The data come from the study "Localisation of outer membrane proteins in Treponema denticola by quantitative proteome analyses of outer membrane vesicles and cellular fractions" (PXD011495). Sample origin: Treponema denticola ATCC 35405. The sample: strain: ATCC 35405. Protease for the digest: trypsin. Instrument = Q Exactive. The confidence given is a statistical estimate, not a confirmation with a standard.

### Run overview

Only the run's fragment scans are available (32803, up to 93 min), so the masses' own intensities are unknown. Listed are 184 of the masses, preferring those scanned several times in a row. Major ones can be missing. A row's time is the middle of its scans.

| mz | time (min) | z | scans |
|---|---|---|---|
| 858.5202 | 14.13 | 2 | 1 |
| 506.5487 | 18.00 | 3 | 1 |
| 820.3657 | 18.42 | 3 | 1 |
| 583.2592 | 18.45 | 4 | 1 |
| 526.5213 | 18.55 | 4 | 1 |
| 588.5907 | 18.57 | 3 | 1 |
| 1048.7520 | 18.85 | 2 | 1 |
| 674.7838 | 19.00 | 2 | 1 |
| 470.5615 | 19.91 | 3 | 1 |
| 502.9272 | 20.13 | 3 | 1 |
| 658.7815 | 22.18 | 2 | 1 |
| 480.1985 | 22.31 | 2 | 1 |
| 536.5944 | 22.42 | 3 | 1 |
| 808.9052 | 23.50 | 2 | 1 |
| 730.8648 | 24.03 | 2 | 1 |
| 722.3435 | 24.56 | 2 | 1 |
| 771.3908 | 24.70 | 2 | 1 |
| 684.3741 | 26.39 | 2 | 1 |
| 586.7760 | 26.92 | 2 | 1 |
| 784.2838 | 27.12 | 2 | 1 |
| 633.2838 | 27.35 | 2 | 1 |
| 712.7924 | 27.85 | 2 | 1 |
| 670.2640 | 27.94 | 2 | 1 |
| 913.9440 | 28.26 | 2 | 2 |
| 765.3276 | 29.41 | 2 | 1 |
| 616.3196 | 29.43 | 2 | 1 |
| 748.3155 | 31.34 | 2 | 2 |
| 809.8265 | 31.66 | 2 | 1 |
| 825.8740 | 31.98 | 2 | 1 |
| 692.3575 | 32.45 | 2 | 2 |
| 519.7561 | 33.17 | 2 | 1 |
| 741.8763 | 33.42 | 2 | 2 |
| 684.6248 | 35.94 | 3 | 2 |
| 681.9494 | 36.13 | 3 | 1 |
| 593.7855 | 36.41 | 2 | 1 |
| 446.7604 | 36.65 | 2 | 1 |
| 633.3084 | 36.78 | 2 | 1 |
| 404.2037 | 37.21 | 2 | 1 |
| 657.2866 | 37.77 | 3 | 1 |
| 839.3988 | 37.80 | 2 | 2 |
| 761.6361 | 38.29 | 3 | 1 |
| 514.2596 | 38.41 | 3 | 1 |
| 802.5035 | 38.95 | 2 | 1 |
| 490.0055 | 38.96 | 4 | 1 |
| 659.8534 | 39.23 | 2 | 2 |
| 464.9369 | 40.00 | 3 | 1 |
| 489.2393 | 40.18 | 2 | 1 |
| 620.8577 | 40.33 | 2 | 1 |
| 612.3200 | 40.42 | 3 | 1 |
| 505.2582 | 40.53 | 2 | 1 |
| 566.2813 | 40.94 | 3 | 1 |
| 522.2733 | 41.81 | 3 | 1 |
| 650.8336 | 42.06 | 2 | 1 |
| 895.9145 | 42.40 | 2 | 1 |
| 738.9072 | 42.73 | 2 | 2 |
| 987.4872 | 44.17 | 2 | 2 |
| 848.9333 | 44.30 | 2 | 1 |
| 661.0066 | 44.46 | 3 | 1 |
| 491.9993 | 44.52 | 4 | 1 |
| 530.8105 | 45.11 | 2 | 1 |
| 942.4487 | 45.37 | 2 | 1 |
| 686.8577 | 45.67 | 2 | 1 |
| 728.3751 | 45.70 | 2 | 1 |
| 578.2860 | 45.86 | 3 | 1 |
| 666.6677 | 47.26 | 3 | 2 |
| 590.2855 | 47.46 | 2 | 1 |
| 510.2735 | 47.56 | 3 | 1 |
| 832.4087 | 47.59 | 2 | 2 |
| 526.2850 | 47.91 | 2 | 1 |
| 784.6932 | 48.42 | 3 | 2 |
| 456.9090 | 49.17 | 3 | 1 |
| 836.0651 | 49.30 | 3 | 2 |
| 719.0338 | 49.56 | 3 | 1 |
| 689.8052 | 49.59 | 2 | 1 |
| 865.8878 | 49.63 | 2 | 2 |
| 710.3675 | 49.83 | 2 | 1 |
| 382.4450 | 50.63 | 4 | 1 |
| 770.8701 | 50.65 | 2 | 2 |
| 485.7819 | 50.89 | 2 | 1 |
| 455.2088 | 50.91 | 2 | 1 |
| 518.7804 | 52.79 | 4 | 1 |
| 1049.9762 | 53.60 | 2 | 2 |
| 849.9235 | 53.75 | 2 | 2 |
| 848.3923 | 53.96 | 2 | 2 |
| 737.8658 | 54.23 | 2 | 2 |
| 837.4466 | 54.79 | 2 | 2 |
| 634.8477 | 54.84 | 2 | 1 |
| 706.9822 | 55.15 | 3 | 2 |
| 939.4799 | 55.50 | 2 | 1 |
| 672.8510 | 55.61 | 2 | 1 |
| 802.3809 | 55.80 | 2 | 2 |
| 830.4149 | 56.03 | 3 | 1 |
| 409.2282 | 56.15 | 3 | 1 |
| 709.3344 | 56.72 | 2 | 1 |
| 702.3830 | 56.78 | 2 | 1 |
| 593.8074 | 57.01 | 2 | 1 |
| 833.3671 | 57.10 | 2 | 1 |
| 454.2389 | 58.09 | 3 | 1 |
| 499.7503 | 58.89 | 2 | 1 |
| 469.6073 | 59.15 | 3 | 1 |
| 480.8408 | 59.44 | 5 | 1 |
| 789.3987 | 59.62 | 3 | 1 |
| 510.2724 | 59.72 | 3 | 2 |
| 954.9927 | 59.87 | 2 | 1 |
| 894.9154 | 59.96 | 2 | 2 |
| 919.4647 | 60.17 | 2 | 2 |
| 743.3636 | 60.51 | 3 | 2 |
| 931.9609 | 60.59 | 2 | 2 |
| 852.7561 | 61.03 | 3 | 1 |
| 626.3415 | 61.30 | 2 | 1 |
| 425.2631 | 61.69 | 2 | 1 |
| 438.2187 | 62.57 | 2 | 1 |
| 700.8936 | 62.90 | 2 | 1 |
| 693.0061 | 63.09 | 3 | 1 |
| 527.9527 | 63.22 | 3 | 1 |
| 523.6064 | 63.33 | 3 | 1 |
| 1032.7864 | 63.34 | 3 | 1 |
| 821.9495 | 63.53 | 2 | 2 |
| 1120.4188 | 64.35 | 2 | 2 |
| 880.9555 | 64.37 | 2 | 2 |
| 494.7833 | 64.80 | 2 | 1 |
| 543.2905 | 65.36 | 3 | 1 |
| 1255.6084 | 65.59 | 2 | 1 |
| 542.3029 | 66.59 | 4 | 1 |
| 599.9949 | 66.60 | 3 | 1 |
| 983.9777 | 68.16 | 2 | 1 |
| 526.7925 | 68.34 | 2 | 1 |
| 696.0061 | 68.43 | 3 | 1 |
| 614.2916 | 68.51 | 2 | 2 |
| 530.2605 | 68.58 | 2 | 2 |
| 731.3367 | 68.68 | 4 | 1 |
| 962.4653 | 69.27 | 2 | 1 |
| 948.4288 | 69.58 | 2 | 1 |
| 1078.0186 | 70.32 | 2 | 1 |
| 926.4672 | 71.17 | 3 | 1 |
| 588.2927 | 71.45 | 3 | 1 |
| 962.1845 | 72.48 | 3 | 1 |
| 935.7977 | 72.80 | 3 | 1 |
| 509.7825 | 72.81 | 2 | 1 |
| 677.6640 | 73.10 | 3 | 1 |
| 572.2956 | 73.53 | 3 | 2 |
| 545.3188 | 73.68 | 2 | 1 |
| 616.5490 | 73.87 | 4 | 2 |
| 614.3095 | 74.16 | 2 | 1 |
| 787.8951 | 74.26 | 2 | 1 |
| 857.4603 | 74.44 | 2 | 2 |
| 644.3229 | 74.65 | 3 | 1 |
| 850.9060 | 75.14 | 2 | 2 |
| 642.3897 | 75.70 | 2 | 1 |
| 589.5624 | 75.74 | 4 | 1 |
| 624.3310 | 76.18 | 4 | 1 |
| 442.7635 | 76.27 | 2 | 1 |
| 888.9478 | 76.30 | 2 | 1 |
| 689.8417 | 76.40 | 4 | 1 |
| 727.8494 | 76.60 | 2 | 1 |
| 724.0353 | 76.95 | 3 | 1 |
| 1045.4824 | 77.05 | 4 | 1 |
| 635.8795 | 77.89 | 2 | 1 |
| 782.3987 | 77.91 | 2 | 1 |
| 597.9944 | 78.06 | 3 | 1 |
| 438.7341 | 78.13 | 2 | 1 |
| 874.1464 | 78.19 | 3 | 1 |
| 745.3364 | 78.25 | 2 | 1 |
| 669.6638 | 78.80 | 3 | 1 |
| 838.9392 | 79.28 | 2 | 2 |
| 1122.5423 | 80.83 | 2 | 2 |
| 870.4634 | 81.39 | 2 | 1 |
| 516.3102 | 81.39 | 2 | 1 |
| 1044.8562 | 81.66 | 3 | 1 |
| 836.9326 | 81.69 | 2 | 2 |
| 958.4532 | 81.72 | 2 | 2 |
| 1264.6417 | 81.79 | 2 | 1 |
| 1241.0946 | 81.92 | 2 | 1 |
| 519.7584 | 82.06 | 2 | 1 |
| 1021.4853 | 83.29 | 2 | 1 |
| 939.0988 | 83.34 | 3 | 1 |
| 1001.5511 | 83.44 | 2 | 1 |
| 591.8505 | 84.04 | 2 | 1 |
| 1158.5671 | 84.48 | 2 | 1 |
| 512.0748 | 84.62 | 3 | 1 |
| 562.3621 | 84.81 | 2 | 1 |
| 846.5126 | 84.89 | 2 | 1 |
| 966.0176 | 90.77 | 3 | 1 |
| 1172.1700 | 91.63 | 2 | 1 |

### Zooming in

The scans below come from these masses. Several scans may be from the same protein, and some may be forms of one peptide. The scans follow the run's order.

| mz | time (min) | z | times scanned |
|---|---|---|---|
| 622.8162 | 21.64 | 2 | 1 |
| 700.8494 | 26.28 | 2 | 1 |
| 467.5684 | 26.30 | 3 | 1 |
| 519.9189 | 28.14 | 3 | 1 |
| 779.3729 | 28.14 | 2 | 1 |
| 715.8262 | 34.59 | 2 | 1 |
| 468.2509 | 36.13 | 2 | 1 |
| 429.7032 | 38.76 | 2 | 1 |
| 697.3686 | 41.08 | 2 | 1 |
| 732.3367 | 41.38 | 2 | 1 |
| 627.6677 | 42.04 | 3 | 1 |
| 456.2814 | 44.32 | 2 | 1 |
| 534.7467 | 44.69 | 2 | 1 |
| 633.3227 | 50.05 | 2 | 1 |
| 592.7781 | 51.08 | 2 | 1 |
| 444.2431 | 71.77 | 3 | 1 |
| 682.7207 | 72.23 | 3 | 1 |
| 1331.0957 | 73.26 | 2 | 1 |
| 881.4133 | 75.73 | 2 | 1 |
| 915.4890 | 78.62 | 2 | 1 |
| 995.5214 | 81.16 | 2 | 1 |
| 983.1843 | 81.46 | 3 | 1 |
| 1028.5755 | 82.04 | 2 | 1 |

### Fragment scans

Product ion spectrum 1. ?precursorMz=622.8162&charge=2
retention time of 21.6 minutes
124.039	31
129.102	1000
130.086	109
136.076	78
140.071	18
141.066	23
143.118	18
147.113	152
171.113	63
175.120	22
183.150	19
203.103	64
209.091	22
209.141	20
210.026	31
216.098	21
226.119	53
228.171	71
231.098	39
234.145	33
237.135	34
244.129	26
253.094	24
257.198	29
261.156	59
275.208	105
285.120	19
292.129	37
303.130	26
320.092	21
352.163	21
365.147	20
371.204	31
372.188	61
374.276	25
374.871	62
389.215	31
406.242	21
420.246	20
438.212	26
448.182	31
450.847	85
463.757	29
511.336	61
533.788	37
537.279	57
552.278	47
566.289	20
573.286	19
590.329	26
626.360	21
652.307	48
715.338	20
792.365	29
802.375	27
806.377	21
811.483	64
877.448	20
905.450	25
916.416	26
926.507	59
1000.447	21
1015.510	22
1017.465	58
Identified fragments: {"y1-H2O": 129.102, "y1-NH3": 130.086, "imm. Y": 136.076, "y1": 147.113, "b2": 228.171, "y2-NH3": 244.129, "y2": 261.156, "internal TNS-H2O": 285.120, "internal TNS": 303.130, "internal NSY": 365.147, "y3-H2O": 371.204, "y3-NH3": 372.188, "y3": 389.215, "y4": 552.278, "y9²⁺": 573.286, "y5": 715.338, "y6": 802.375, "y7": 916.416, "y8-NH3": 1000.447, "y8": 1017.465}
Candidate peptides:
  VKTNSYYQNK [0.99]
From: peptidoglycan glycosyltransferase (TDE_1741, Q73LX1)

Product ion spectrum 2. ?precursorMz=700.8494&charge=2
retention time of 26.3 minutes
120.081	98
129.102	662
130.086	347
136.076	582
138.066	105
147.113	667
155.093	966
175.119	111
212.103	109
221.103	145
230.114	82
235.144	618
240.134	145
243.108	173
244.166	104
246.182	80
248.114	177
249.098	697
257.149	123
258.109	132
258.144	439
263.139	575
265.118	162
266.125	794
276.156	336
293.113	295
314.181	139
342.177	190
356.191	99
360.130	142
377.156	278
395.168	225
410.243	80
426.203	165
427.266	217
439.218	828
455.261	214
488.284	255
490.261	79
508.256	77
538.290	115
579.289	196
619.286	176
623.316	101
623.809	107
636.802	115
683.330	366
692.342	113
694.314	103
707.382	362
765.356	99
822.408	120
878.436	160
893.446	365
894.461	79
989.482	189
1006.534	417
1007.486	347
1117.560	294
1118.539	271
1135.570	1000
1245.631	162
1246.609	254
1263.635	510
Identified fragments: {"imm. F": 120.081, "y1-H2O": 129.102, "y1-NH3": 130.086, "y1": 147.113, "internal QE-CO": 230.114, "b2-H2O": 248.114, "b2-NH3": 249.098, "internal QE": 258.109, "y2-NH3": 258.144, "b2": 266.125, "b3-H2O": 377.156, "b3": 395.168, "b4": 508.256, "b5": 579.289, "b10-NH3²⁺": 619.286, "y10-H2O²⁺": 623.316, "y10-NH3²⁺": 623.809, "precursor-NH3²⁺": 692.342, "b6": 694.314, "y5": 707.382, "y6": 822.408, "y7": 893.446, "y8": 1006.534, "y9-H2O": 1117.560, "y9-NH3": 1118.539, "y9": 1135.570, "y10-H2O": 1245.631, "y10-NH3": 1246.609, "y10": 1263.635}
Candidate peptides:
  HQEIADREFQK [0.99]
From: peptidoglycan glycosyltransferase (TDE_1741, Q73LX1)

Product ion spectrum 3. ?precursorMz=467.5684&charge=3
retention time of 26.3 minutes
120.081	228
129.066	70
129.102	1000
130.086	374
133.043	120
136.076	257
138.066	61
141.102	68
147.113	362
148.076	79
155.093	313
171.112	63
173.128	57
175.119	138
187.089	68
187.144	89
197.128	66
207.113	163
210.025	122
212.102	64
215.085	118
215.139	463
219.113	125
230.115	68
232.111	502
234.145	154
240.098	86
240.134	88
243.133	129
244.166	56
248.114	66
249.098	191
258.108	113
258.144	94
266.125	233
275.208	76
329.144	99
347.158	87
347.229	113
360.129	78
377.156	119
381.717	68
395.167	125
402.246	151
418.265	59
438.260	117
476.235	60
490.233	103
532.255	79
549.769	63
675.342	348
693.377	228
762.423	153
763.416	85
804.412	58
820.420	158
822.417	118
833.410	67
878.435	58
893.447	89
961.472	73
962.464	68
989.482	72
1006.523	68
Same neutral mass as scan 2, in a different charge state and at about the same time. Shared peaks include that scan's b2, b3, y1, y6, y7 and y8.
Identified fragments: {"imm. F": 120.081, "y1-H2O": 129.102, "y1-NH3": 130.086, "y1": 147.113, "b2-H2O": 248.114, "b2-NH3": 249.098, "y2-NH3": 258.144, "b2": 266.125, "b3-H2O": 377.156, "b3": 395.167, "b8²⁺": 490.233, "y6": 822.417, "y7": 893.447, "y8": 1006.523}
Candidate peptides:
  HQEIADREFQK [0.99]
From: peptidoglycan glycosyltransferase (TDE_1741, Q73LX1)

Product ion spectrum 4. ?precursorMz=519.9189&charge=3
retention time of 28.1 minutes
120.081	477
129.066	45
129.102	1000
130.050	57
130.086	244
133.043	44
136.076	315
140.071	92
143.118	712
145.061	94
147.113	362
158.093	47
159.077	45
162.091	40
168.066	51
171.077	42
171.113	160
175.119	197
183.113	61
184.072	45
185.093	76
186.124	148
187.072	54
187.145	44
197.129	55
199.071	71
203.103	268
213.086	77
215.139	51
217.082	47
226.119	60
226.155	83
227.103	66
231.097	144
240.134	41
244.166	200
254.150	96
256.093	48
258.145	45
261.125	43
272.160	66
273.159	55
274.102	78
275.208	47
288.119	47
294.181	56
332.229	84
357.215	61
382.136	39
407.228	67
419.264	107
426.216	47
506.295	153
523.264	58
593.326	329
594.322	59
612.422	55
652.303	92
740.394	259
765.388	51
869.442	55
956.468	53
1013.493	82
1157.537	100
Identified fragments: {"imm. F": 120.081, "y1-H2O": 129.102, "y1-NH3": 130.086, "a2": 143.118, "y1": 147.113, "internal EG-CO": 159.077, "b2": 171.113, "internal GK": 186.124, "internal EG": 187.072, "internal LT-CO": 187.145, "internal LT-H2O": 197.129, "internal SE-H2O": 199.071, "internal TE-CO": 203.103, "internal TE-H2O": 213.086, "internal LT": 215.139, "internal SE": 217.082, "internal TE": 231.097, "a3": 244.166, "b3-H2O": 254.150, "b3": 272.160, "y2": 275.208, "internal TEG": 288.119, "y3": 332.229, "y4": 419.264, "y8-H2O²⁺": 426.216, "y5": 506.295, "y6": 593.326, "y7": 740.394, "y8": 869.442, "y9": 956.468, "y10": 1013.493, "y12": 1157.537}
Candidate peptides:
  GLTEGSGSEFSSSGKK [0.99]
From: SH3b domain-containing protein (TDE_0409, Q73QN4)
Probably co-isolated: SGEIEAYNR (2+, m/z 519.75): b2 145.061, y1 175.119, b3 274.102, y4 523.264, y5 652.303, y6 765.388

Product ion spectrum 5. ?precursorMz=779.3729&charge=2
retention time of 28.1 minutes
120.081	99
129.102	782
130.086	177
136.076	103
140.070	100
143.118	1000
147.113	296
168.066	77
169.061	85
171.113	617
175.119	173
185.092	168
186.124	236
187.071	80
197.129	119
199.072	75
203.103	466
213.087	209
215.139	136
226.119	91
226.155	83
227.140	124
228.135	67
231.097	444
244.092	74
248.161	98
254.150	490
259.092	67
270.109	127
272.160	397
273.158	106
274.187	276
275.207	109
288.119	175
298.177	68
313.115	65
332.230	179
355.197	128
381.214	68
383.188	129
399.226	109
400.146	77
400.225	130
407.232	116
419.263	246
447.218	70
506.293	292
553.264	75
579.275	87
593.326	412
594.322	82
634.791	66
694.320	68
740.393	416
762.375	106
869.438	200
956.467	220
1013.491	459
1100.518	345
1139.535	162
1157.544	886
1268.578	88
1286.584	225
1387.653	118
The same neutral mass as scan 4, at another charge and at about the same time. The peaks in common include that scan's y4, y5, y6, y7, y8, y9, y10 and y12.
Identified fragments: {"imm. F": 120.081, "y1-H2O": 129.102, "y1-NH3": 130.086, "a2": 143.118, "y1": 147.113, "internal EG-H2O": 169.061, "b2": 171.113, "internal GK": 186.124, "internal EG": 187.071, "internal LT-H2O": 197.129, "internal TE-CO": 203.103, "internal TE-H2O": 213.087, "internal LT": 215.139, "internal TE": 231.097, "b3-H2O": 254.150, "internal TEG-H2O": 270.109, "b3": 272.160, "internal SGK": 273.158, "y2": 275.207, "internal TEG": 288.119, "y3": 332.230, "b4-H2O": 383.188, "y4": 419.263, "y5": 506.293, "y12²⁺": 579.275, "y6": 593.326, "y13-H2O²⁺": 634.791, "y14²⁺": 694.320, "y7": 740.393, "y8": 869.438, "y9": 956.467, "y10": 1013.491, "y11": 1100.518, "y12-H2O": 1139.535, "y12": 1157.544, "y13-H2O": 1268.578, "y13": 1286.584}
Candidate peptides:
  GLTEGSGSEFSSSGKK [0.99]
From: SH3b domain-containing protein (TDE_0409, Q73QN4)

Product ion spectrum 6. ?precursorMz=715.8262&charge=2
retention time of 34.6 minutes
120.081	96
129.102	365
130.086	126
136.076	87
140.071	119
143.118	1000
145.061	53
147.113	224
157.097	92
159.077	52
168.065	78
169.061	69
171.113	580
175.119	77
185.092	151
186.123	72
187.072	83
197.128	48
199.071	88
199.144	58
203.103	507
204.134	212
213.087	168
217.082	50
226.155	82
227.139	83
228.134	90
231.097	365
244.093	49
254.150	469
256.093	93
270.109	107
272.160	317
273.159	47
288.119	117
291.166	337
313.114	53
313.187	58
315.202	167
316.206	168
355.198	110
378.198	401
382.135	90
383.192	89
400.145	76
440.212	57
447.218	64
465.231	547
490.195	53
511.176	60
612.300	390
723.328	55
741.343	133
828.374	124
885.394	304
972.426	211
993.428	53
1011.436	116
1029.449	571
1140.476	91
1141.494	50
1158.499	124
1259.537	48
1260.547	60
Identified fragments: {"imm. F": 120.081, "y1-H2O": 129.102, "y1-NH3": 130.086, "a2": 143.118, "internal GS": 145.061, "y1": 147.113, "internal EG-CO": 159.077, "internal EG-H2O": 169.061, "b2": 171.113, "y2-H2O": 186.123, "internal EG": 187.072, "internal SE-H2O": 199.071, "internal TE-CO": 203.103, "y2": 204.134, "internal TE-H2O": 213.087, "internal SE": 217.082, "internal TE": 231.097, "b3-H2O": 254.150, "internal TEG-H2O": 270.109, "b3": 272.160, "y3-H2O": 273.159, "internal TEG": 288.119, "y3": 291.166, "y4": 378.198, "b4-H2O": 383.192, "b5-H2O": 440.212, "y5-H2O": 447.218, "y5": 465.231, "y6": 612.300, "y7-H2O": 723.328, "y7": 741.343, "y8": 828.374, "y9": 885.394, "y10": 972.426, "y11-H2O": 1011.436, "y11": 1029.449, "y12-H2O": 1140.476, "y12": 1158.499, "y13": 1259.537, "y13 iso1": 1260.547}
Candidate peptides:
  GLTEGSGSEFSSSGK as its M+1 isotope [0.99]
From: SH3b domain-containing protein (TDE_0409, Q73QN4)

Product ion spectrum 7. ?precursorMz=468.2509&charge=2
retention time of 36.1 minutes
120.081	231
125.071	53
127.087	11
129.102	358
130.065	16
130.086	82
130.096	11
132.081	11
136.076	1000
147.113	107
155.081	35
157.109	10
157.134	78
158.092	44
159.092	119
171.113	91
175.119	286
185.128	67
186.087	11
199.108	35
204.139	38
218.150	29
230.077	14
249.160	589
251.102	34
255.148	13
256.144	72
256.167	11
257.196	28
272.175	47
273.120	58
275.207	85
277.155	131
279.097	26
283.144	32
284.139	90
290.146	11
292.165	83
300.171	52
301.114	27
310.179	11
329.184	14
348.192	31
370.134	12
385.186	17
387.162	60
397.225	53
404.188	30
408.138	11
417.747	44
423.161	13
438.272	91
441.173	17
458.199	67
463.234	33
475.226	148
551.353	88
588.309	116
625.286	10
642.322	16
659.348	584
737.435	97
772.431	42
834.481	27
Identified fragments: {"imm. Y": 136.076, "y1-H2O": 157.109, "internal IA-CO": 157.134, "y1-NH3": 158.092, "y1": 175.119, "internal IA": 185.128, "internal AN": 186.087, "internal ND": 230.077, "a2": 249.160, "internal AIA": 256.167, "y2-NH3": 273.120, "b2": 277.155, "y2": 290.146, "internal AND": 301.114, "b3": 348.192, "y3-NH3": 387.162, "y3": 404.188, "y4-NH3": 458.199, "y4": 475.226, "y5": 588.309, "y6-NH3": 642.322, "y6": 659.348, "y7": 772.431}
Candidate peptides:
  YIAIANDR [0.99]
From: peptidoglycan glycosyltransferase (TDE_1741, Q73LX1)
Probably co-isolated: TPWLYKK (2+, m/z 468.27): y1 147.113, b2 199.108, y2 275.207, b3 385.186, y3 438.272, y4 551.353, y5 737.435, y6 834.481

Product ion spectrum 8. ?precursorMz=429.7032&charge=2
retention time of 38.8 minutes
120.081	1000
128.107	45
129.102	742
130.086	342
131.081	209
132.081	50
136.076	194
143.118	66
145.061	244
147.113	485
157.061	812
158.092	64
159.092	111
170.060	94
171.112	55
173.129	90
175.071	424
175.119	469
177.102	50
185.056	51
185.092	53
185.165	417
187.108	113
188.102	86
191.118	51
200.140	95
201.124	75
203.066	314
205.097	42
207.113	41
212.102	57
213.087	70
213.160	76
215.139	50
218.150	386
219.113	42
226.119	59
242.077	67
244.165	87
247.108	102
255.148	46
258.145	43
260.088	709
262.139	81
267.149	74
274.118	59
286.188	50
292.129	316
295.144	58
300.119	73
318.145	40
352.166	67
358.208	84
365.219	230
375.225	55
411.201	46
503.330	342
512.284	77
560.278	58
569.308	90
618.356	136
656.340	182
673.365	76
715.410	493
Identified fragments: {"imm. F": 120.081, "y1-H2O": 129.102, "y1-NH3": 130.086, "y1": 147.113, "a2": 175.071, "b2-H2O": 185.056, "y2-H2O": 200.140, "y2-NH3": 201.124, "b2": 203.066, "y2": 218.150, "internal DSG-H2O": 242.077, "internal DSG": 260.088, "internal SGF-H2O": 274.118, "internal SGF": 292.129, "internal GFF": 352.166, "y3": 365.219, "y4": 512.284, "y5": 569.308, "y6": 656.340}
Candidate peptides:
  SDSGFFAK [0.99]
From: SH3b domain-containing protein (TDE_0409, Q73QN4)

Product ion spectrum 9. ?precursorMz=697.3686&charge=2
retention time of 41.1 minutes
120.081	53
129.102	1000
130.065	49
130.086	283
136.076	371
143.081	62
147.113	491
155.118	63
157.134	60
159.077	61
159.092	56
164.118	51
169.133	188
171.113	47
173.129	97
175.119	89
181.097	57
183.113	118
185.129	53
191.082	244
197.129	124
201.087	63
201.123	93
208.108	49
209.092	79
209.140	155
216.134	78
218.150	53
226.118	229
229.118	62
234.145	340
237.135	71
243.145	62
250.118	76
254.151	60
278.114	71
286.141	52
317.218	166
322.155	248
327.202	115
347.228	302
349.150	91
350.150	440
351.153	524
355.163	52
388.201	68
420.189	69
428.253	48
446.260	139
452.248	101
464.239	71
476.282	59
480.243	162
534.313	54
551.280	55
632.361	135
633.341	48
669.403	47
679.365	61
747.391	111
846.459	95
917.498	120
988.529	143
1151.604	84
Identified fragments: {"y1-H2O": 129.102, "y1-NH3": 130.086, "imm. Y": 136.076, "y1": 147.113, "b2-NH3": 226.118, "b2": 243.145, "internal AVD": 286.141, "y3": 317.218, "internal NYA": 349.150, "b3-H2O": 388.201, "internal NYAA": 420.189, "y4-H2O": 428.253, "y4": 446.260, "y6": 632.361, "y7": 747.391, "y8": 846.459, "y9": 917.498, "y10": 988.529, "y11": 1151.604}
Candidate peptides:
  KNYAAVDSVEGIK [0.99]
From: SH3b domain-containing protein (TDE_0409, Q73QN4)

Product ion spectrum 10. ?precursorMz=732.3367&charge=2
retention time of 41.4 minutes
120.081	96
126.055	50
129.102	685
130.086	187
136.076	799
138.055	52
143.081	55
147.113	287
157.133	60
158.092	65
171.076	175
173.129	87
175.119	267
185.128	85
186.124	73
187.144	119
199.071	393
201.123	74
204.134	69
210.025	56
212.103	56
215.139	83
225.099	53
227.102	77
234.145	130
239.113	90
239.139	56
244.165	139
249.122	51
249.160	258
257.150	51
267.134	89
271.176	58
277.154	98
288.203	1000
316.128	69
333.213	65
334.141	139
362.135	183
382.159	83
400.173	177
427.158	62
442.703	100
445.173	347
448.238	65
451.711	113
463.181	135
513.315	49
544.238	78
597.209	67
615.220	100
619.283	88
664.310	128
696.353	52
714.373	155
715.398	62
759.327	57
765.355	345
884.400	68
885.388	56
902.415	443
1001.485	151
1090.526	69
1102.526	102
Identified fragments: {"imm. Y": 136.076, "y1-NH3": 158.092, "a2": 171.076, "internal TV-CO": 173.129, "y1": 175.119, "b2": 199.071, "internal TV": 201.123, "internal HT": 239.113, "y2-NH3": 271.176, "y2": 288.203, "a3": 334.141, "b3": 362.135, "y7-H2O²⁺": 442.703, "b4-H2O": 445.173, "y7²⁺": 451.711, "b4": 463.181, "b5-H2O": 544.238, "y5": 664.310, "y6": 765.355, "y7-H2O": 884.400, "y7-NH3": 885.388, "y7": 902.415, "y8": 1001.485, "y9": 1102.526}
Candidate peptides:
  [+26.0157]-DGYTVHTTC[+57.0215]DLR [0.90]
From: peptidoglycan glycosyltransferase (TDE_1741, Q73LX1)

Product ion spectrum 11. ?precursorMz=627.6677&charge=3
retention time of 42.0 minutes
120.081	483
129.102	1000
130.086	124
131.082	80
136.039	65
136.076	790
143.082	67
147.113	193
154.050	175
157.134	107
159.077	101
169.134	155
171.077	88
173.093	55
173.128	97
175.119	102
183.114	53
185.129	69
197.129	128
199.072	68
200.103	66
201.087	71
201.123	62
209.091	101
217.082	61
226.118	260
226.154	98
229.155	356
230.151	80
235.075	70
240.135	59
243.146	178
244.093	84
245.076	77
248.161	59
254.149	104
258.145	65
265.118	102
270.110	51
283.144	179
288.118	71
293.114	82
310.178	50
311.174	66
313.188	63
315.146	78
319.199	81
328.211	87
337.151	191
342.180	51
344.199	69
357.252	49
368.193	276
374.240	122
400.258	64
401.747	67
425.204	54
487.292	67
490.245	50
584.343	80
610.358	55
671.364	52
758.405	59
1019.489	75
Identified fragments: {"imm. F": 120.081, "imm. Y": 136.076, "y2": 229.155, "b2": 230.151, "internal ESA-H2O": 270.110, "internal ESA": 288.118, "internal PVF": 344.199, "y3": 357.252, "b4": 487.292, "b5": 584.343, "y6": 671.364, "y7": 758.405}
Candidate peptides:
  TKKEPVFYESAENKPI as its M+1 isotope [0.75]
  anything else [0.25]
From: Mechanosensitive ion channel family protein (TDE_2295, Q73KC3), if the peptide is right

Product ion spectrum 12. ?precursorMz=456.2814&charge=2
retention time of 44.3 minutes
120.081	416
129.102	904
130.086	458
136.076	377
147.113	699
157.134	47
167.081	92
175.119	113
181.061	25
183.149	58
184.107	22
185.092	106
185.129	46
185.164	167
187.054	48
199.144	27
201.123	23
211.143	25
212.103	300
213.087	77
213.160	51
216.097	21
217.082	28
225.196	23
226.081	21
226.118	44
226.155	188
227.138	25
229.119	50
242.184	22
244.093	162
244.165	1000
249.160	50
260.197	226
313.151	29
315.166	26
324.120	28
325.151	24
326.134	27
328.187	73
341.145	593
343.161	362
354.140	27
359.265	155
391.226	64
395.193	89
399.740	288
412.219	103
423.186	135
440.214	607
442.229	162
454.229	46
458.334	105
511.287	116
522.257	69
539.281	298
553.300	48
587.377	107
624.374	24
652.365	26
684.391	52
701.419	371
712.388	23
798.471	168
Identified fragments: {"y1-H2O": 129.102, "y1-NH3": 130.086, "y1": 147.113, "a2": 183.149, "b2": 211.143, "y2-H2O": 242.184, "y2": 260.197, "internal NEV-H2O": 325.151, "internal EVV": 328.187, "internal PNE": 341.145, "internal NEV": 343.161, "y3": 359.265, "y7-NH3²⁺": 391.226, "y7²⁺": 399.740, "internal PNEV": 440.214, "internal NEVV": 442.229, "b4": 454.229, "y4": 458.334, "internal PNEVV": 539.281, "b5": 553.300, "y5": 587.377, "a6": 624.374, "b6": 652.365, "y6-NH3": 684.391, "y6": 701.419, "y7": 798.471}
Candidate peptides:
  IPNEVVIK [0.99]
From: Mechanosensitive ion channel family protein (TDE_2295, Q73KC3)

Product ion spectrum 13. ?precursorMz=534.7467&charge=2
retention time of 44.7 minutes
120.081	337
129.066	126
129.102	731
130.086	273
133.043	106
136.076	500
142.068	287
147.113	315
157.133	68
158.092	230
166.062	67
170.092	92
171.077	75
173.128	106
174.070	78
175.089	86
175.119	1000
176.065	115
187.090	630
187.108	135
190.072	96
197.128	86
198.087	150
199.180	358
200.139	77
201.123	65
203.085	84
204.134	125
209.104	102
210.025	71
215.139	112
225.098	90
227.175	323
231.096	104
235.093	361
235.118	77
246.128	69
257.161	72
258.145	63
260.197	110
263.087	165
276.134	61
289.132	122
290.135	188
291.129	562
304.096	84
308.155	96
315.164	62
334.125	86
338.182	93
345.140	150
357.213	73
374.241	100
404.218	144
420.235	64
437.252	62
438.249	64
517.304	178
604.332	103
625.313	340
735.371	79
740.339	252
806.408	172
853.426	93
Identified fragments: {"y1-H2O": 129.102, "y1-NH3": 130.086, "y1": 147.113, "a2": 235.093, "y2": 260.197, "b2": 263.087, "b3": 334.125, "y3-NH3": 357.213, "y3": 374.241, "y5": 604.332, "y6": 735.371, "y7": 806.408}
Candidate peptides:
  MMAMTENIK [0.99]
From: peptidoglycan glycosyltransferase (TDE_1741, Q73LX1)

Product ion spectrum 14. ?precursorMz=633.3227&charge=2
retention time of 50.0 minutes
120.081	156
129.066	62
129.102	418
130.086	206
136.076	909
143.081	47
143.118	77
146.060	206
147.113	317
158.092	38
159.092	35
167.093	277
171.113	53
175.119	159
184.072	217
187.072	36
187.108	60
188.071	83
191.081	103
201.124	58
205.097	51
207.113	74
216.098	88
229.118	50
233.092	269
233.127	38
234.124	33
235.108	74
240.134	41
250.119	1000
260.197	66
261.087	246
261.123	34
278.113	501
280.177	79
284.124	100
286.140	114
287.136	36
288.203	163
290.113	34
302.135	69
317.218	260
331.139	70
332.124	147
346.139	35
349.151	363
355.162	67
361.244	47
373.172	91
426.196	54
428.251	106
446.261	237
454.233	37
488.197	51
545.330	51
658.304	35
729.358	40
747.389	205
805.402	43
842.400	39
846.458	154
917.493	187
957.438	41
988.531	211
Relative to scan 9, the neutral mass is about 128.09 Da lighter. The peaks in common include scan 9's y1, y3, y4, y7, y8, y9 and y10.
Identified fragments: {"y1-H2O": 129.102, "y1-NH3": 130.086, "imm. Y": 136.076, "internal AA": 143.081, "internal AV-CO": 143.118, "y1": 147.113, "internal AV": 171.113, "internal EG": 187.072, "internal SV": 187.108, "internal VE-CO": 201.124, "internal YA-CO": 207.113, "internal VE": 229.118, "internal YA": 235.108, "a2": 250.119, "y2": 260.197, "b2-NH3": 261.087, "b2": 278.113, "internal VDS-H2O": 284.124, "internal AVD": 286.140, "internal VDS": 302.135, "y3": 317.218, "b3-H2O": 331.139, "b3-NH3": 332.124, "b3": 349.151, "internal AVDS": 373.172, "y4-H2O": 428.251, "y4": 446.261, "y5": 545.330, "y7": 747.389, "y8": 846.458, "y9": 917.493, "y10": 988.531}
Candidate peptides:
  NYAAVDSVEGIK [0.99]
From: SH3b domain-containing protein (TDE_0409, Q73QN4)

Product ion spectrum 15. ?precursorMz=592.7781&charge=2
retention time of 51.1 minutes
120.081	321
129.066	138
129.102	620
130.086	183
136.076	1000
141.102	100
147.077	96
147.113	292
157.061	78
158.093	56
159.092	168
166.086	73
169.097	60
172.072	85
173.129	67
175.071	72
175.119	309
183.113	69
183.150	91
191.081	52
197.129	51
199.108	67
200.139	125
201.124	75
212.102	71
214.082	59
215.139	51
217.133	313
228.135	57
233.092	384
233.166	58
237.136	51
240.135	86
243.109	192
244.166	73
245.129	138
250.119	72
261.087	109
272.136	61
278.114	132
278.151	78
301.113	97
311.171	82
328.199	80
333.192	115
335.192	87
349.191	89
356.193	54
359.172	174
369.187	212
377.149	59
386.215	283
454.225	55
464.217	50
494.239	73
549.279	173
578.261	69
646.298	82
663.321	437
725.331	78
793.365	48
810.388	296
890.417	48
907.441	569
Identified fragments: {"imm. F": 120.081, "imm. Y": 136.076, "y1-NH3": 158.093, "y1": 175.119, "internal NP": 212.102, "internal PF-CO": 217.133, "internal PF": 245.129, "a2": 250.119, "b2-NH3": 261.087, "y2-NH3": 272.136, "b2": 278.114, "internal NPF": 359.172, "y3-NH3": 369.187, "y3": 386.215, "y7²⁺": 454.225, "y4": 549.279, "y5-NH3": 646.298, "y5": 663.321, "y6-NH3": 793.365, "y6": 810.388, "y7-NH3": 890.417, "y7": 907.441}
Candidate peptides:
  YNPFNYPNR [0.99]
From: peptidoglycan glycosyltransferase (TDE_1741, Q73LX1)

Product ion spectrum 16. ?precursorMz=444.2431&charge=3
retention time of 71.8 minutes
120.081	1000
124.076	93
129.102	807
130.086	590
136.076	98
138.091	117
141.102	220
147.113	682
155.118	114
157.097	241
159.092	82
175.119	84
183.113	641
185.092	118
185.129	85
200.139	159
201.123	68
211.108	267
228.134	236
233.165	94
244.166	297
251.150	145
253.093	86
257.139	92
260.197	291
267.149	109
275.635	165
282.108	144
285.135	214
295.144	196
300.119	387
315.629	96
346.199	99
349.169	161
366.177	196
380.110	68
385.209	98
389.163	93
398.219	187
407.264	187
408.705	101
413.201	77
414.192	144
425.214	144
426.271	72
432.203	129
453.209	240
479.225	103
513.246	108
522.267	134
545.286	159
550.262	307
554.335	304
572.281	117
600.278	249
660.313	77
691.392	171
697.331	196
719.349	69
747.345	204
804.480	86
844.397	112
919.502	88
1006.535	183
Identified fragments: {"imm. F": 120.081, "y1-H2O": 129.102, "y1-NH3": 130.086, "y1": 147.113, "a2": 200.139, "b2-NH3": 211.108, "b2": 228.134, "y2": 260.197, "internal PSD-H2O": 282.108, "internal PSD": 300.119, "y5²⁺": 346.199, "internal DLH": 366.177, "internal LHF": 398.219, "y3": 407.264, "internal PSDL": 413.201, "internal HFF": 432.203, "internal SDLH": 453.209, "internal DLHF": 513.246, "internal LHFF": 545.286, "internal PSDLH": 550.262, "y4": 554.335, "y5": 691.392, "internal PSDLHF": 697.331, "y6": 804.480, "y7": 919.502, "y8": 1006.535}
Candidate peptides:
  INPSDLHFFIK [0.99]
From: SH3b domain-containing protein (TDE_0409, Q73QN4)

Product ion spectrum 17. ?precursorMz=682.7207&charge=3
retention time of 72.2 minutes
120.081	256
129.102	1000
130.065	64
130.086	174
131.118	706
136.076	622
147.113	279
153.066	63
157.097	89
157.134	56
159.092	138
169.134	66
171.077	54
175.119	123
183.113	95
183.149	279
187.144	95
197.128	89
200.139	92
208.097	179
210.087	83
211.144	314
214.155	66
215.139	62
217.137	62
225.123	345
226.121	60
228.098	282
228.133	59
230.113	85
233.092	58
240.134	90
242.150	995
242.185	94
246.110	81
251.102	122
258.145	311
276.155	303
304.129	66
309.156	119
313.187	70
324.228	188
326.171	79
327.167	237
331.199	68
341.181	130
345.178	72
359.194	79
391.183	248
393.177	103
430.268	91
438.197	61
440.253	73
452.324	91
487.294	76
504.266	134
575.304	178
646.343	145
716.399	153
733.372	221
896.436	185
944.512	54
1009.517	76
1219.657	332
Identified fragments: {"y1-H2O": 129.102, "y1-NH3": 130.086, "imm. Y": 136.076, "y1": 147.113, "internal VG": 157.097, "internal PL-CO": 183.149, "internal TI-CO": 187.144, "internal TI-H2O": 197.128, "internal QV-CO": 200.139, "internal PL": 211.144, "a2": 214.155, "internal TI": 215.139, "b2-NH3": 225.123, "internal GST-H2O": 228.098, "internal QV": 228.133, "internal SAA": 230.113, "internal YS-H2O": 233.092, "b2": 242.150, "internal IK": 242.185, "internal GST": 246.110, "internal YS": 251.102, "y2-H2O": 258.145, "y2": 276.155, "internal PLI": 324.228, "internal VGST": 345.178, "internal GSTI": 359.194, "y3": 391.183, "internal YSAA": 393.177, "internal STIK": 430.268, "internal IKPL": 452.324, "internal PLIY": 487.294, "y4": 504.266, "y5": 575.304, "y6": 646.343, "y7": 733.372, "y8": 896.436, "y9": 1009.517, "y11": 1219.657}
Candidate peptides:
  LQVGSTIKPLIYSAAIDEK [0.99]
From: peptidoglycan glycosyltransferase (TDE_1741, Q73LX1)

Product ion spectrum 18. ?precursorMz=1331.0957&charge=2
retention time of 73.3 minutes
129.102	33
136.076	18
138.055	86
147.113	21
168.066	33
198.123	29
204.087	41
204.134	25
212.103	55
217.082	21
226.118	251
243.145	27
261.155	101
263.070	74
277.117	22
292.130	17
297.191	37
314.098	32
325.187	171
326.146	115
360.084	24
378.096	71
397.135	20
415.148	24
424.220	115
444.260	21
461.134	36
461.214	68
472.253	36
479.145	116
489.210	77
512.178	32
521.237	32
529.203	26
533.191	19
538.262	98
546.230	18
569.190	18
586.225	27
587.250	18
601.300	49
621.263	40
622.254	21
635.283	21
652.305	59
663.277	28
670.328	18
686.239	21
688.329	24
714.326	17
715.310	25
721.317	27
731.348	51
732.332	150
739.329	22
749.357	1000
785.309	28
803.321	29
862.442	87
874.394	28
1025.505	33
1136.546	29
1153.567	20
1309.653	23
Identified fragments: {"y1-H2O": 129.102, "imm. Y": 136.076, "y1": 147.113, "internal PQ-CO": 198.123, "y2": 204.134, "internal PN": 212.103, "internal DT": 217.082, "internal PQ": 226.118, "y3-H2O": 243.145, "y3": 261.155, "b2": 263.070, "internal FE": 277.117, "internal QY": 292.130, "b3-CH4SO": 314.098, "internal PQV": 325.187, "internal PNN": 326.146, "b3-H2O": 360.084, "b3": 378.096, "b4-CH4SO": 415.148, "y4": 424.220, "b4-H2O": 461.134, "internal PQVF": 472.253, "b4": 479.145, "internal PNNY": 489.210, "y5-NH3": 521.237, "y5": 538.262, "internal PNNYG": 546.230, "internal PQVFE": 601.300, "y6-NH3": 635.283, "y6": 652.305, "b6-H2O": 686.239, "internal PQVFES": 688.329, "y7-NH3": 732.332, "b7-CH4SO": 739.329, "y7": 749.357, "b7-H2O": 785.309, "b7": 803.321, "y8": 862.442, "y9": 1025.505, "y10-NH3": 1136.546, "y10": 1153.567, "y12": 1309.653}
Candidate peptides:
  M[+15.9949]DDTPQVFESADGVQYIPNNYGGK [0.99]
From: peptidoglycan glycosyltransferase (TDE_1741, Q73LX1)

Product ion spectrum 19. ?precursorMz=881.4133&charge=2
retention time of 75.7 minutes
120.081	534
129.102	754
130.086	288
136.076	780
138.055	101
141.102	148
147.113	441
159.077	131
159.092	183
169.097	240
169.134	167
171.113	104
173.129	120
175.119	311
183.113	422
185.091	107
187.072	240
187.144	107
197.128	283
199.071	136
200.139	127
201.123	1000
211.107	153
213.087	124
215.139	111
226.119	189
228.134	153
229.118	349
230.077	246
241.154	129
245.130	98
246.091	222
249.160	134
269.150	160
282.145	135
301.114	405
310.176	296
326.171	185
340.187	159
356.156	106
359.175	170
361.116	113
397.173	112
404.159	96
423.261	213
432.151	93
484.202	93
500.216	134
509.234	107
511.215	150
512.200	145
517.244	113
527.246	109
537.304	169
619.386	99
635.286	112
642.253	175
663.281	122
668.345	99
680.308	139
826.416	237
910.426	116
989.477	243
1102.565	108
Identified fragments: {"y1-H2O": 129.102, "y1-NH3": 130.086, "imm. Y": 136.076, "y1": 147.113, "a2": 201.123, "b2-H2O": 211.107, "b2": 229.118, "b3-H2O": 282.145, "internal ADN": 301.114, "y2": 310.176, "internal NML": 359.175, "internal DNM": 361.116, "b4-H2O": 397.173, "internal GTMN": 404.159, "y3": 423.261, "b5-H2O": 511.215, "b5-NH3": 512.200, "y4": 537.304, "b6-H2O": 642.253, "y5": 668.345, "y7": 826.416, "y8": 989.477, "y9": 1102.565}
Candidate peptides:
  EVADNMLYGTMNLYK [0.99]
From: peptidoglycan glycosyltransferase (TDE_1741, Q73LX1)

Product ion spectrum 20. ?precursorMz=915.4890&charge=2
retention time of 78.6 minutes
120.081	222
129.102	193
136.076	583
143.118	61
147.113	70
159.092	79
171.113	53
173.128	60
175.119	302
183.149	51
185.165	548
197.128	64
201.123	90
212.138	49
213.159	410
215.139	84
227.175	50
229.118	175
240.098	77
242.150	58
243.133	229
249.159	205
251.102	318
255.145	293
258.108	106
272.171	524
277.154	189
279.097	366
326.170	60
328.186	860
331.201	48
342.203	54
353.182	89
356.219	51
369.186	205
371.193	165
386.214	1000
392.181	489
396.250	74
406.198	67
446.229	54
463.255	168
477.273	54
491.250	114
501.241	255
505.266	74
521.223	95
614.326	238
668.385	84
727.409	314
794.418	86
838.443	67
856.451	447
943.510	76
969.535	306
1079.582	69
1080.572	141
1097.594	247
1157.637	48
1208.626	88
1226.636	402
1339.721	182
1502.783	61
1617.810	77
Identified fragments: {"imm. Y": 136.076, "y1": 175.119, "a2": 185.165, "internal LD-CO": 201.123, "b2": 213.159, "internal LE-CO": 215.139, "internal LL": 227.175, "internal LD": 229.118, "internal EQ-H2O": 240.098, "internal QI": 242.150, "internal LE": 243.133, "internal YL-CO": 249.159, "internal DY-CO": 251.102, "y2-NH3": 255.145, "internal EQ": 258.108, "y2": 272.171, "internal YL": 277.154, "internal DY": 279.097, "b3": 328.186, "internal LLD": 342.203, "internal LEQ-H2O": 353.182, "internal IEL": 356.219, "y3-NH3": 369.186, "internal LEQ": 371.193, "y3": 386.214, "internal LDY": 392.181, "internal YLE": 406.198, "a4": 463.255, "b4": 491.250, "y4": 501.241, "internal LDYL": 505.266, "internal DYLE": 521.223, "y5": 614.326, "y6": 727.409, "y7-H2O": 838.443, "y7": 856.451, "y8": 969.535, "y9-H2O": 1079.582, "y9-NH3": 1080.572, "y9": 1097.594, "y10-H2O": 1208.626, "y10": 1226.636, "y11": 1339.721, "y12": 1502.783, "y13": 1617.810}
Candidate peptides:
  VLDYLEQIELLDNPR [0.99]
From: Addiction module toxin, RelE/StbE family (TDE_1978, Q73L87)

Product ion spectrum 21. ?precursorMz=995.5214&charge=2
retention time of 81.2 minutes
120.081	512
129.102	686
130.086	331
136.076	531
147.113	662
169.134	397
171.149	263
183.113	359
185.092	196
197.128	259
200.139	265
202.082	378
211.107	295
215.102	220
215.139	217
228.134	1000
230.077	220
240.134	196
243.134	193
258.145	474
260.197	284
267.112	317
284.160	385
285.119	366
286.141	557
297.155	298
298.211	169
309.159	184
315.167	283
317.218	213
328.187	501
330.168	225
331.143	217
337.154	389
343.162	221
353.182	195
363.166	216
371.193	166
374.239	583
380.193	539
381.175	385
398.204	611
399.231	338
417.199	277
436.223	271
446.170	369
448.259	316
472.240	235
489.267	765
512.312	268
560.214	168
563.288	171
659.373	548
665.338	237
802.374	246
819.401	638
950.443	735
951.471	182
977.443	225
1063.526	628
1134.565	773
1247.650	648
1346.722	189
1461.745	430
Identified fragments: {"y1-H2O": 129.102, "y1-NH3": 130.086, "y1": 147.113, "internal TI-H2O": 197.128, "a2": 200.139, "internal NS": 202.082, "b2-NH3": 211.107, "internal DV": 215.102, "internal TI": 215.139, "b2": 228.134, "internal DN": 230.077, "y2": 260.197, "internal GID": 286.141, "b3-H2O": 297.155, "internal LAL": 298.211, "b3": 315.167, "internal IDV": 328.187, "internal TID": 330.168, "internal C[+57.0215]GI": 331.143, "internal IDN": 343.162, "y3": 374.239, "b4-H2O": 398.204, "internal STID": 417.199, "internal C[+57.0215]GID": 446.170, "y4-NH3": 472.240, "y4": 489.267, "y6": 659.373, "y7-NH3": 802.374, "y7": 819.401, "y8": 950.443, "y9": 1063.526, "y10": 1134.565, "y11": 1247.650, "y12": 1346.722, "y13": 1461.745}
Candidate peptides:
  LNSTIDVLALMC[+57.0215]GIDNLK [0.99]
From: peptidoglycan glycosyltransferase (TDE_1741, Q73LX1)

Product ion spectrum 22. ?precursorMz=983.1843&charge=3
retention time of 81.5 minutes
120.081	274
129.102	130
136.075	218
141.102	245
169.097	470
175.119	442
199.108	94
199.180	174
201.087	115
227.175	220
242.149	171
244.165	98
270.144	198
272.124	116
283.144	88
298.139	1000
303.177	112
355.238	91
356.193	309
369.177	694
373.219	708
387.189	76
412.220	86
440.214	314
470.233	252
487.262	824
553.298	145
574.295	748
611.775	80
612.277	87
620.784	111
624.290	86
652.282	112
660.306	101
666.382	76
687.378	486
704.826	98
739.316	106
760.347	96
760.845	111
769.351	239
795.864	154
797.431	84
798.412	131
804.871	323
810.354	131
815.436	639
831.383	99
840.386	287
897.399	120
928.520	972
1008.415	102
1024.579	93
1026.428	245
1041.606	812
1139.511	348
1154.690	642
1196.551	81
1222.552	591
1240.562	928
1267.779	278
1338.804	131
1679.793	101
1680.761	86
Identified fragments: {"imm. F": 120.081, "imm. Y": 136.075, "internal PA-CO": 141.102, "internal PA": 169.097, "y1": 175.119, "internal TP": 199.108, "internal IL-CO": 199.180, "internal AE": 201.087, "internal IL": 227.175, "internal IQ": 242.149, "internal TPA": 270.144, "internal AEA": 272.124, "a2": 283.144, "internal PAE": 298.139, "y3-NH3": 356.193, "internal PAEA": 369.177, "y3": 373.219, "internal LSNP": 412.220, "internal PAEAA": 440.214, "y4-NH3": 470.233, "y4": 487.262, "internal PAEAAI": 553.298, "y5": 574.295, "b11-H2O²⁺": 611.775, "b11-H2O²⁺ iso1": 612.277, "b11²⁺": 620.784, "a5": 624.290, "b5": 652.282, "b12-H2O²⁺": 660.306, "y6": 687.378, "b13²⁺": 704.826, "b6": 739.316, "b14-H2O²⁺": 760.347, "b14-H2O²⁺ iso1": 760.845, "b14²⁺": 769.351, "b15-H2O²⁺": 795.864, "y7-H2O": 797.431, "y7-NH3": 798.412, "b15²⁺": 804.871, "b7": 810.354, "y7": 815.436, "b16-H2O²⁺": 831.383, "b16²⁺": 840.386, "b8": 897.399, "y8": 928.520, "b9-H2O": 1008.415, "y9-NH3": 1024.579, "b9": 1026.428, "y9": 1041.606, "b10": 1139.511, "y10": 1154.690, "b11-H2O": 1222.552, "b11": 1240.562, "y11": 1267.779, "y12": 1338.804}
Candidate peptides:
  FYFGHSASELTPAEAAILIIQLSNPTR as its M+1 isotope [0.99]
From: peptidoglycan glycosyltransferase (TDE_1741, Q73LX1)

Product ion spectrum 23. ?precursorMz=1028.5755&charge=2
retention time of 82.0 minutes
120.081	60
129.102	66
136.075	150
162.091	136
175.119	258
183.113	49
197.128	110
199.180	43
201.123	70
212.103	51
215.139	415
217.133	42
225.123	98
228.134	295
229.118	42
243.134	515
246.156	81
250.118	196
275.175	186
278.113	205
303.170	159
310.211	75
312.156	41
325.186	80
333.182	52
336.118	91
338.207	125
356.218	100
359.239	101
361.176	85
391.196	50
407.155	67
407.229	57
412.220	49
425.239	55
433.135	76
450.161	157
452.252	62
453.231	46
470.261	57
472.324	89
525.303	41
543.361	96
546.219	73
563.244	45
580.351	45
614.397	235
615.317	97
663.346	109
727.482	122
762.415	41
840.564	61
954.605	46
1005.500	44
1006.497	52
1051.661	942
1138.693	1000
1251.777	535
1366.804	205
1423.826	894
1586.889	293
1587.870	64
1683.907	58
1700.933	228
Identified fragments: {"imm. Y": 136.075, "y1": 175.119, "internal IS-H2O": 183.113, "internal IS": 201.123, "internal PN": 212.103, "a2": 215.139, "b2-H2O": 225.123, "internal IN": 228.134, "internal DI": 229.118, "b2": 243.134, "y2": 246.156, "internal NY-CO": 250.118, "internal NY": 278.113, "internal PNL": 325.186, "internal YGD": 336.118, "b3-H2O": 338.207, "b3": 356.218, "y3": 359.239, "internal INY": 391.196, "internal ISPN": 412.220, "internal NYGD": 450.161, "b4-H2O": 452.252, "b4-NH3": 453.231, "b4": 470.261, "y4": 472.324, "y5": 543.361, "y6": 614.397, "b5-H2O": 615.317, "y7": 727.482, "y8": 840.564, "y9": 954.605, "y10": 1051.661, "y11": 1138.693, "y12": 1251.777, "y13": 1366.804, "y14": 1423.826, "y15": 1586.889, "y16-NH3": 1683.907, "y16": 1700.933}
Candidate peptides:
  ELINYGDISPNLIAALLAR [0.99]
From: peptidoglycan glycosyltransferase (TDE_1741, Q73LX1)

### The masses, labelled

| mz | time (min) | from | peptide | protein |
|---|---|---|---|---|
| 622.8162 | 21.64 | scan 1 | VKTNSYYQNK | peptidoglycan glycosyltransferase (Q73LX1) |
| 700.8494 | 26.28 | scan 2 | HQEIADREFQK | peptidoglycan glycosyltransferase (Q73LX1) |
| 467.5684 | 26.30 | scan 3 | HQEIADREFQK | peptidoglycan glycosyltransferase (Q73LX1) |
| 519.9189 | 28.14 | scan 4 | GLTEGSGSEFSSSGKK | SH3b domain-containing protein (Q73QN4) |
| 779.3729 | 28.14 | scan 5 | GLTEGSGSEFSSSGKK | SH3b domain-containing protein (Q73QN4) |
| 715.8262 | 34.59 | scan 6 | GLTEGSGSEFSSSGK as its M+1 isotope | SH3b domain-containing protein (Q73QN4) |
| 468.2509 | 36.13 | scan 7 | YIAIANDR | peptidoglycan glycosyltransferase (Q73LX1) |
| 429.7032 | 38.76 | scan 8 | SDSGFFAK | SH3b domain-containing protein (Q73QN4) |
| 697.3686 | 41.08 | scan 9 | KNYAAVDSVEGIK | SH3b domain-containing protein (Q73QN4) |
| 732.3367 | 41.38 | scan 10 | [+26.0157]-DGYTVHTTC[+57.0215]DLR | peptidoglycan glycosyltransferase (Q73LX1) |
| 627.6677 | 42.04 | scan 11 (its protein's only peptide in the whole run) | TKKEPVFYESAENKPI as its M+1 isotope (uncertain) | Mechanosensitive ion channel family protein (Q73KC3), if the peptide is right (rests on one peptide) |
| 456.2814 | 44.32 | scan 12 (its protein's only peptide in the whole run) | IPNEVVIK | Mechanosensitive ion channel family protein (Q73KC3) (rests on one peptide) |
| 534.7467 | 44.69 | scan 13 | MMAMTENIK | peptidoglycan glycosyltransferase (Q73LX1) |
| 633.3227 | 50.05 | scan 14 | NYAAVDSVEGIK | SH3b domain-containing protein (Q73QN4) |
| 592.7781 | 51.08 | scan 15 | YNPFNYPNR | peptidoglycan glycosyltransferase (Q73LX1) |
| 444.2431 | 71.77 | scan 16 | INPSDLHFFIK | SH3b domain-containing protein (Q73QN4) |
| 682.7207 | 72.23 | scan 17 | LQVGSTIKPLIYSAAIDEK | peptidoglycan glycosyltransferase (Q73LX1) |
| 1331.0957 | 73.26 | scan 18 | M[+15.9949]DDTPQVFESADGVQYIPNNYGGK | peptidoglycan glycosyltransferase (Q73LX1) |
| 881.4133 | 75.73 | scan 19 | EVADNMLYGTMNLYK | peptidoglycan glycosyltransferase (Q73LX1) |
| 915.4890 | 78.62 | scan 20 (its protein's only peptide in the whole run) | VLDYLEQIELLDNPR | Addiction module toxin, RelE/StbE family (Q73L87) (rests on one peptide) |
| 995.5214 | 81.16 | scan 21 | LNSTIDVLALMC[+57.0215]GIDNLK | peptidoglycan glycosyltransferase (Q73LX1) |
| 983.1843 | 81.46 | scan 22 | FYFGHSASELTPAEAAILIIQLSNPTR as its M+1 isotope | peptidoglycan glycosyltransferase (Q73LX1) |
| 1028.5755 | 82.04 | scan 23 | ELINYGDISPNLIAALLAR | peptidoglycan glycosyltransferase (Q73LX1) |

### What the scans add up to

- Scans 1, 2, 3, 7, 10, 13, 15, 17, 18, 19, 21, 22 and 23: 12 peptides of peptidoglycan glycosyltransferase (TDE_1741, Q73LX1). These scans cover residues 29-37, 71-89, 186-221, 282-327, 367-394, 450-468 and 476-499 of its 846 residues.
- Scans 4, 5, 6, 8, 9, 14 and 16: 6 peptides of SH3b domain-containing protein (TDE_0409, Q73QN4). These scans cover residues 39-46 and 112-150 of its 158 residues.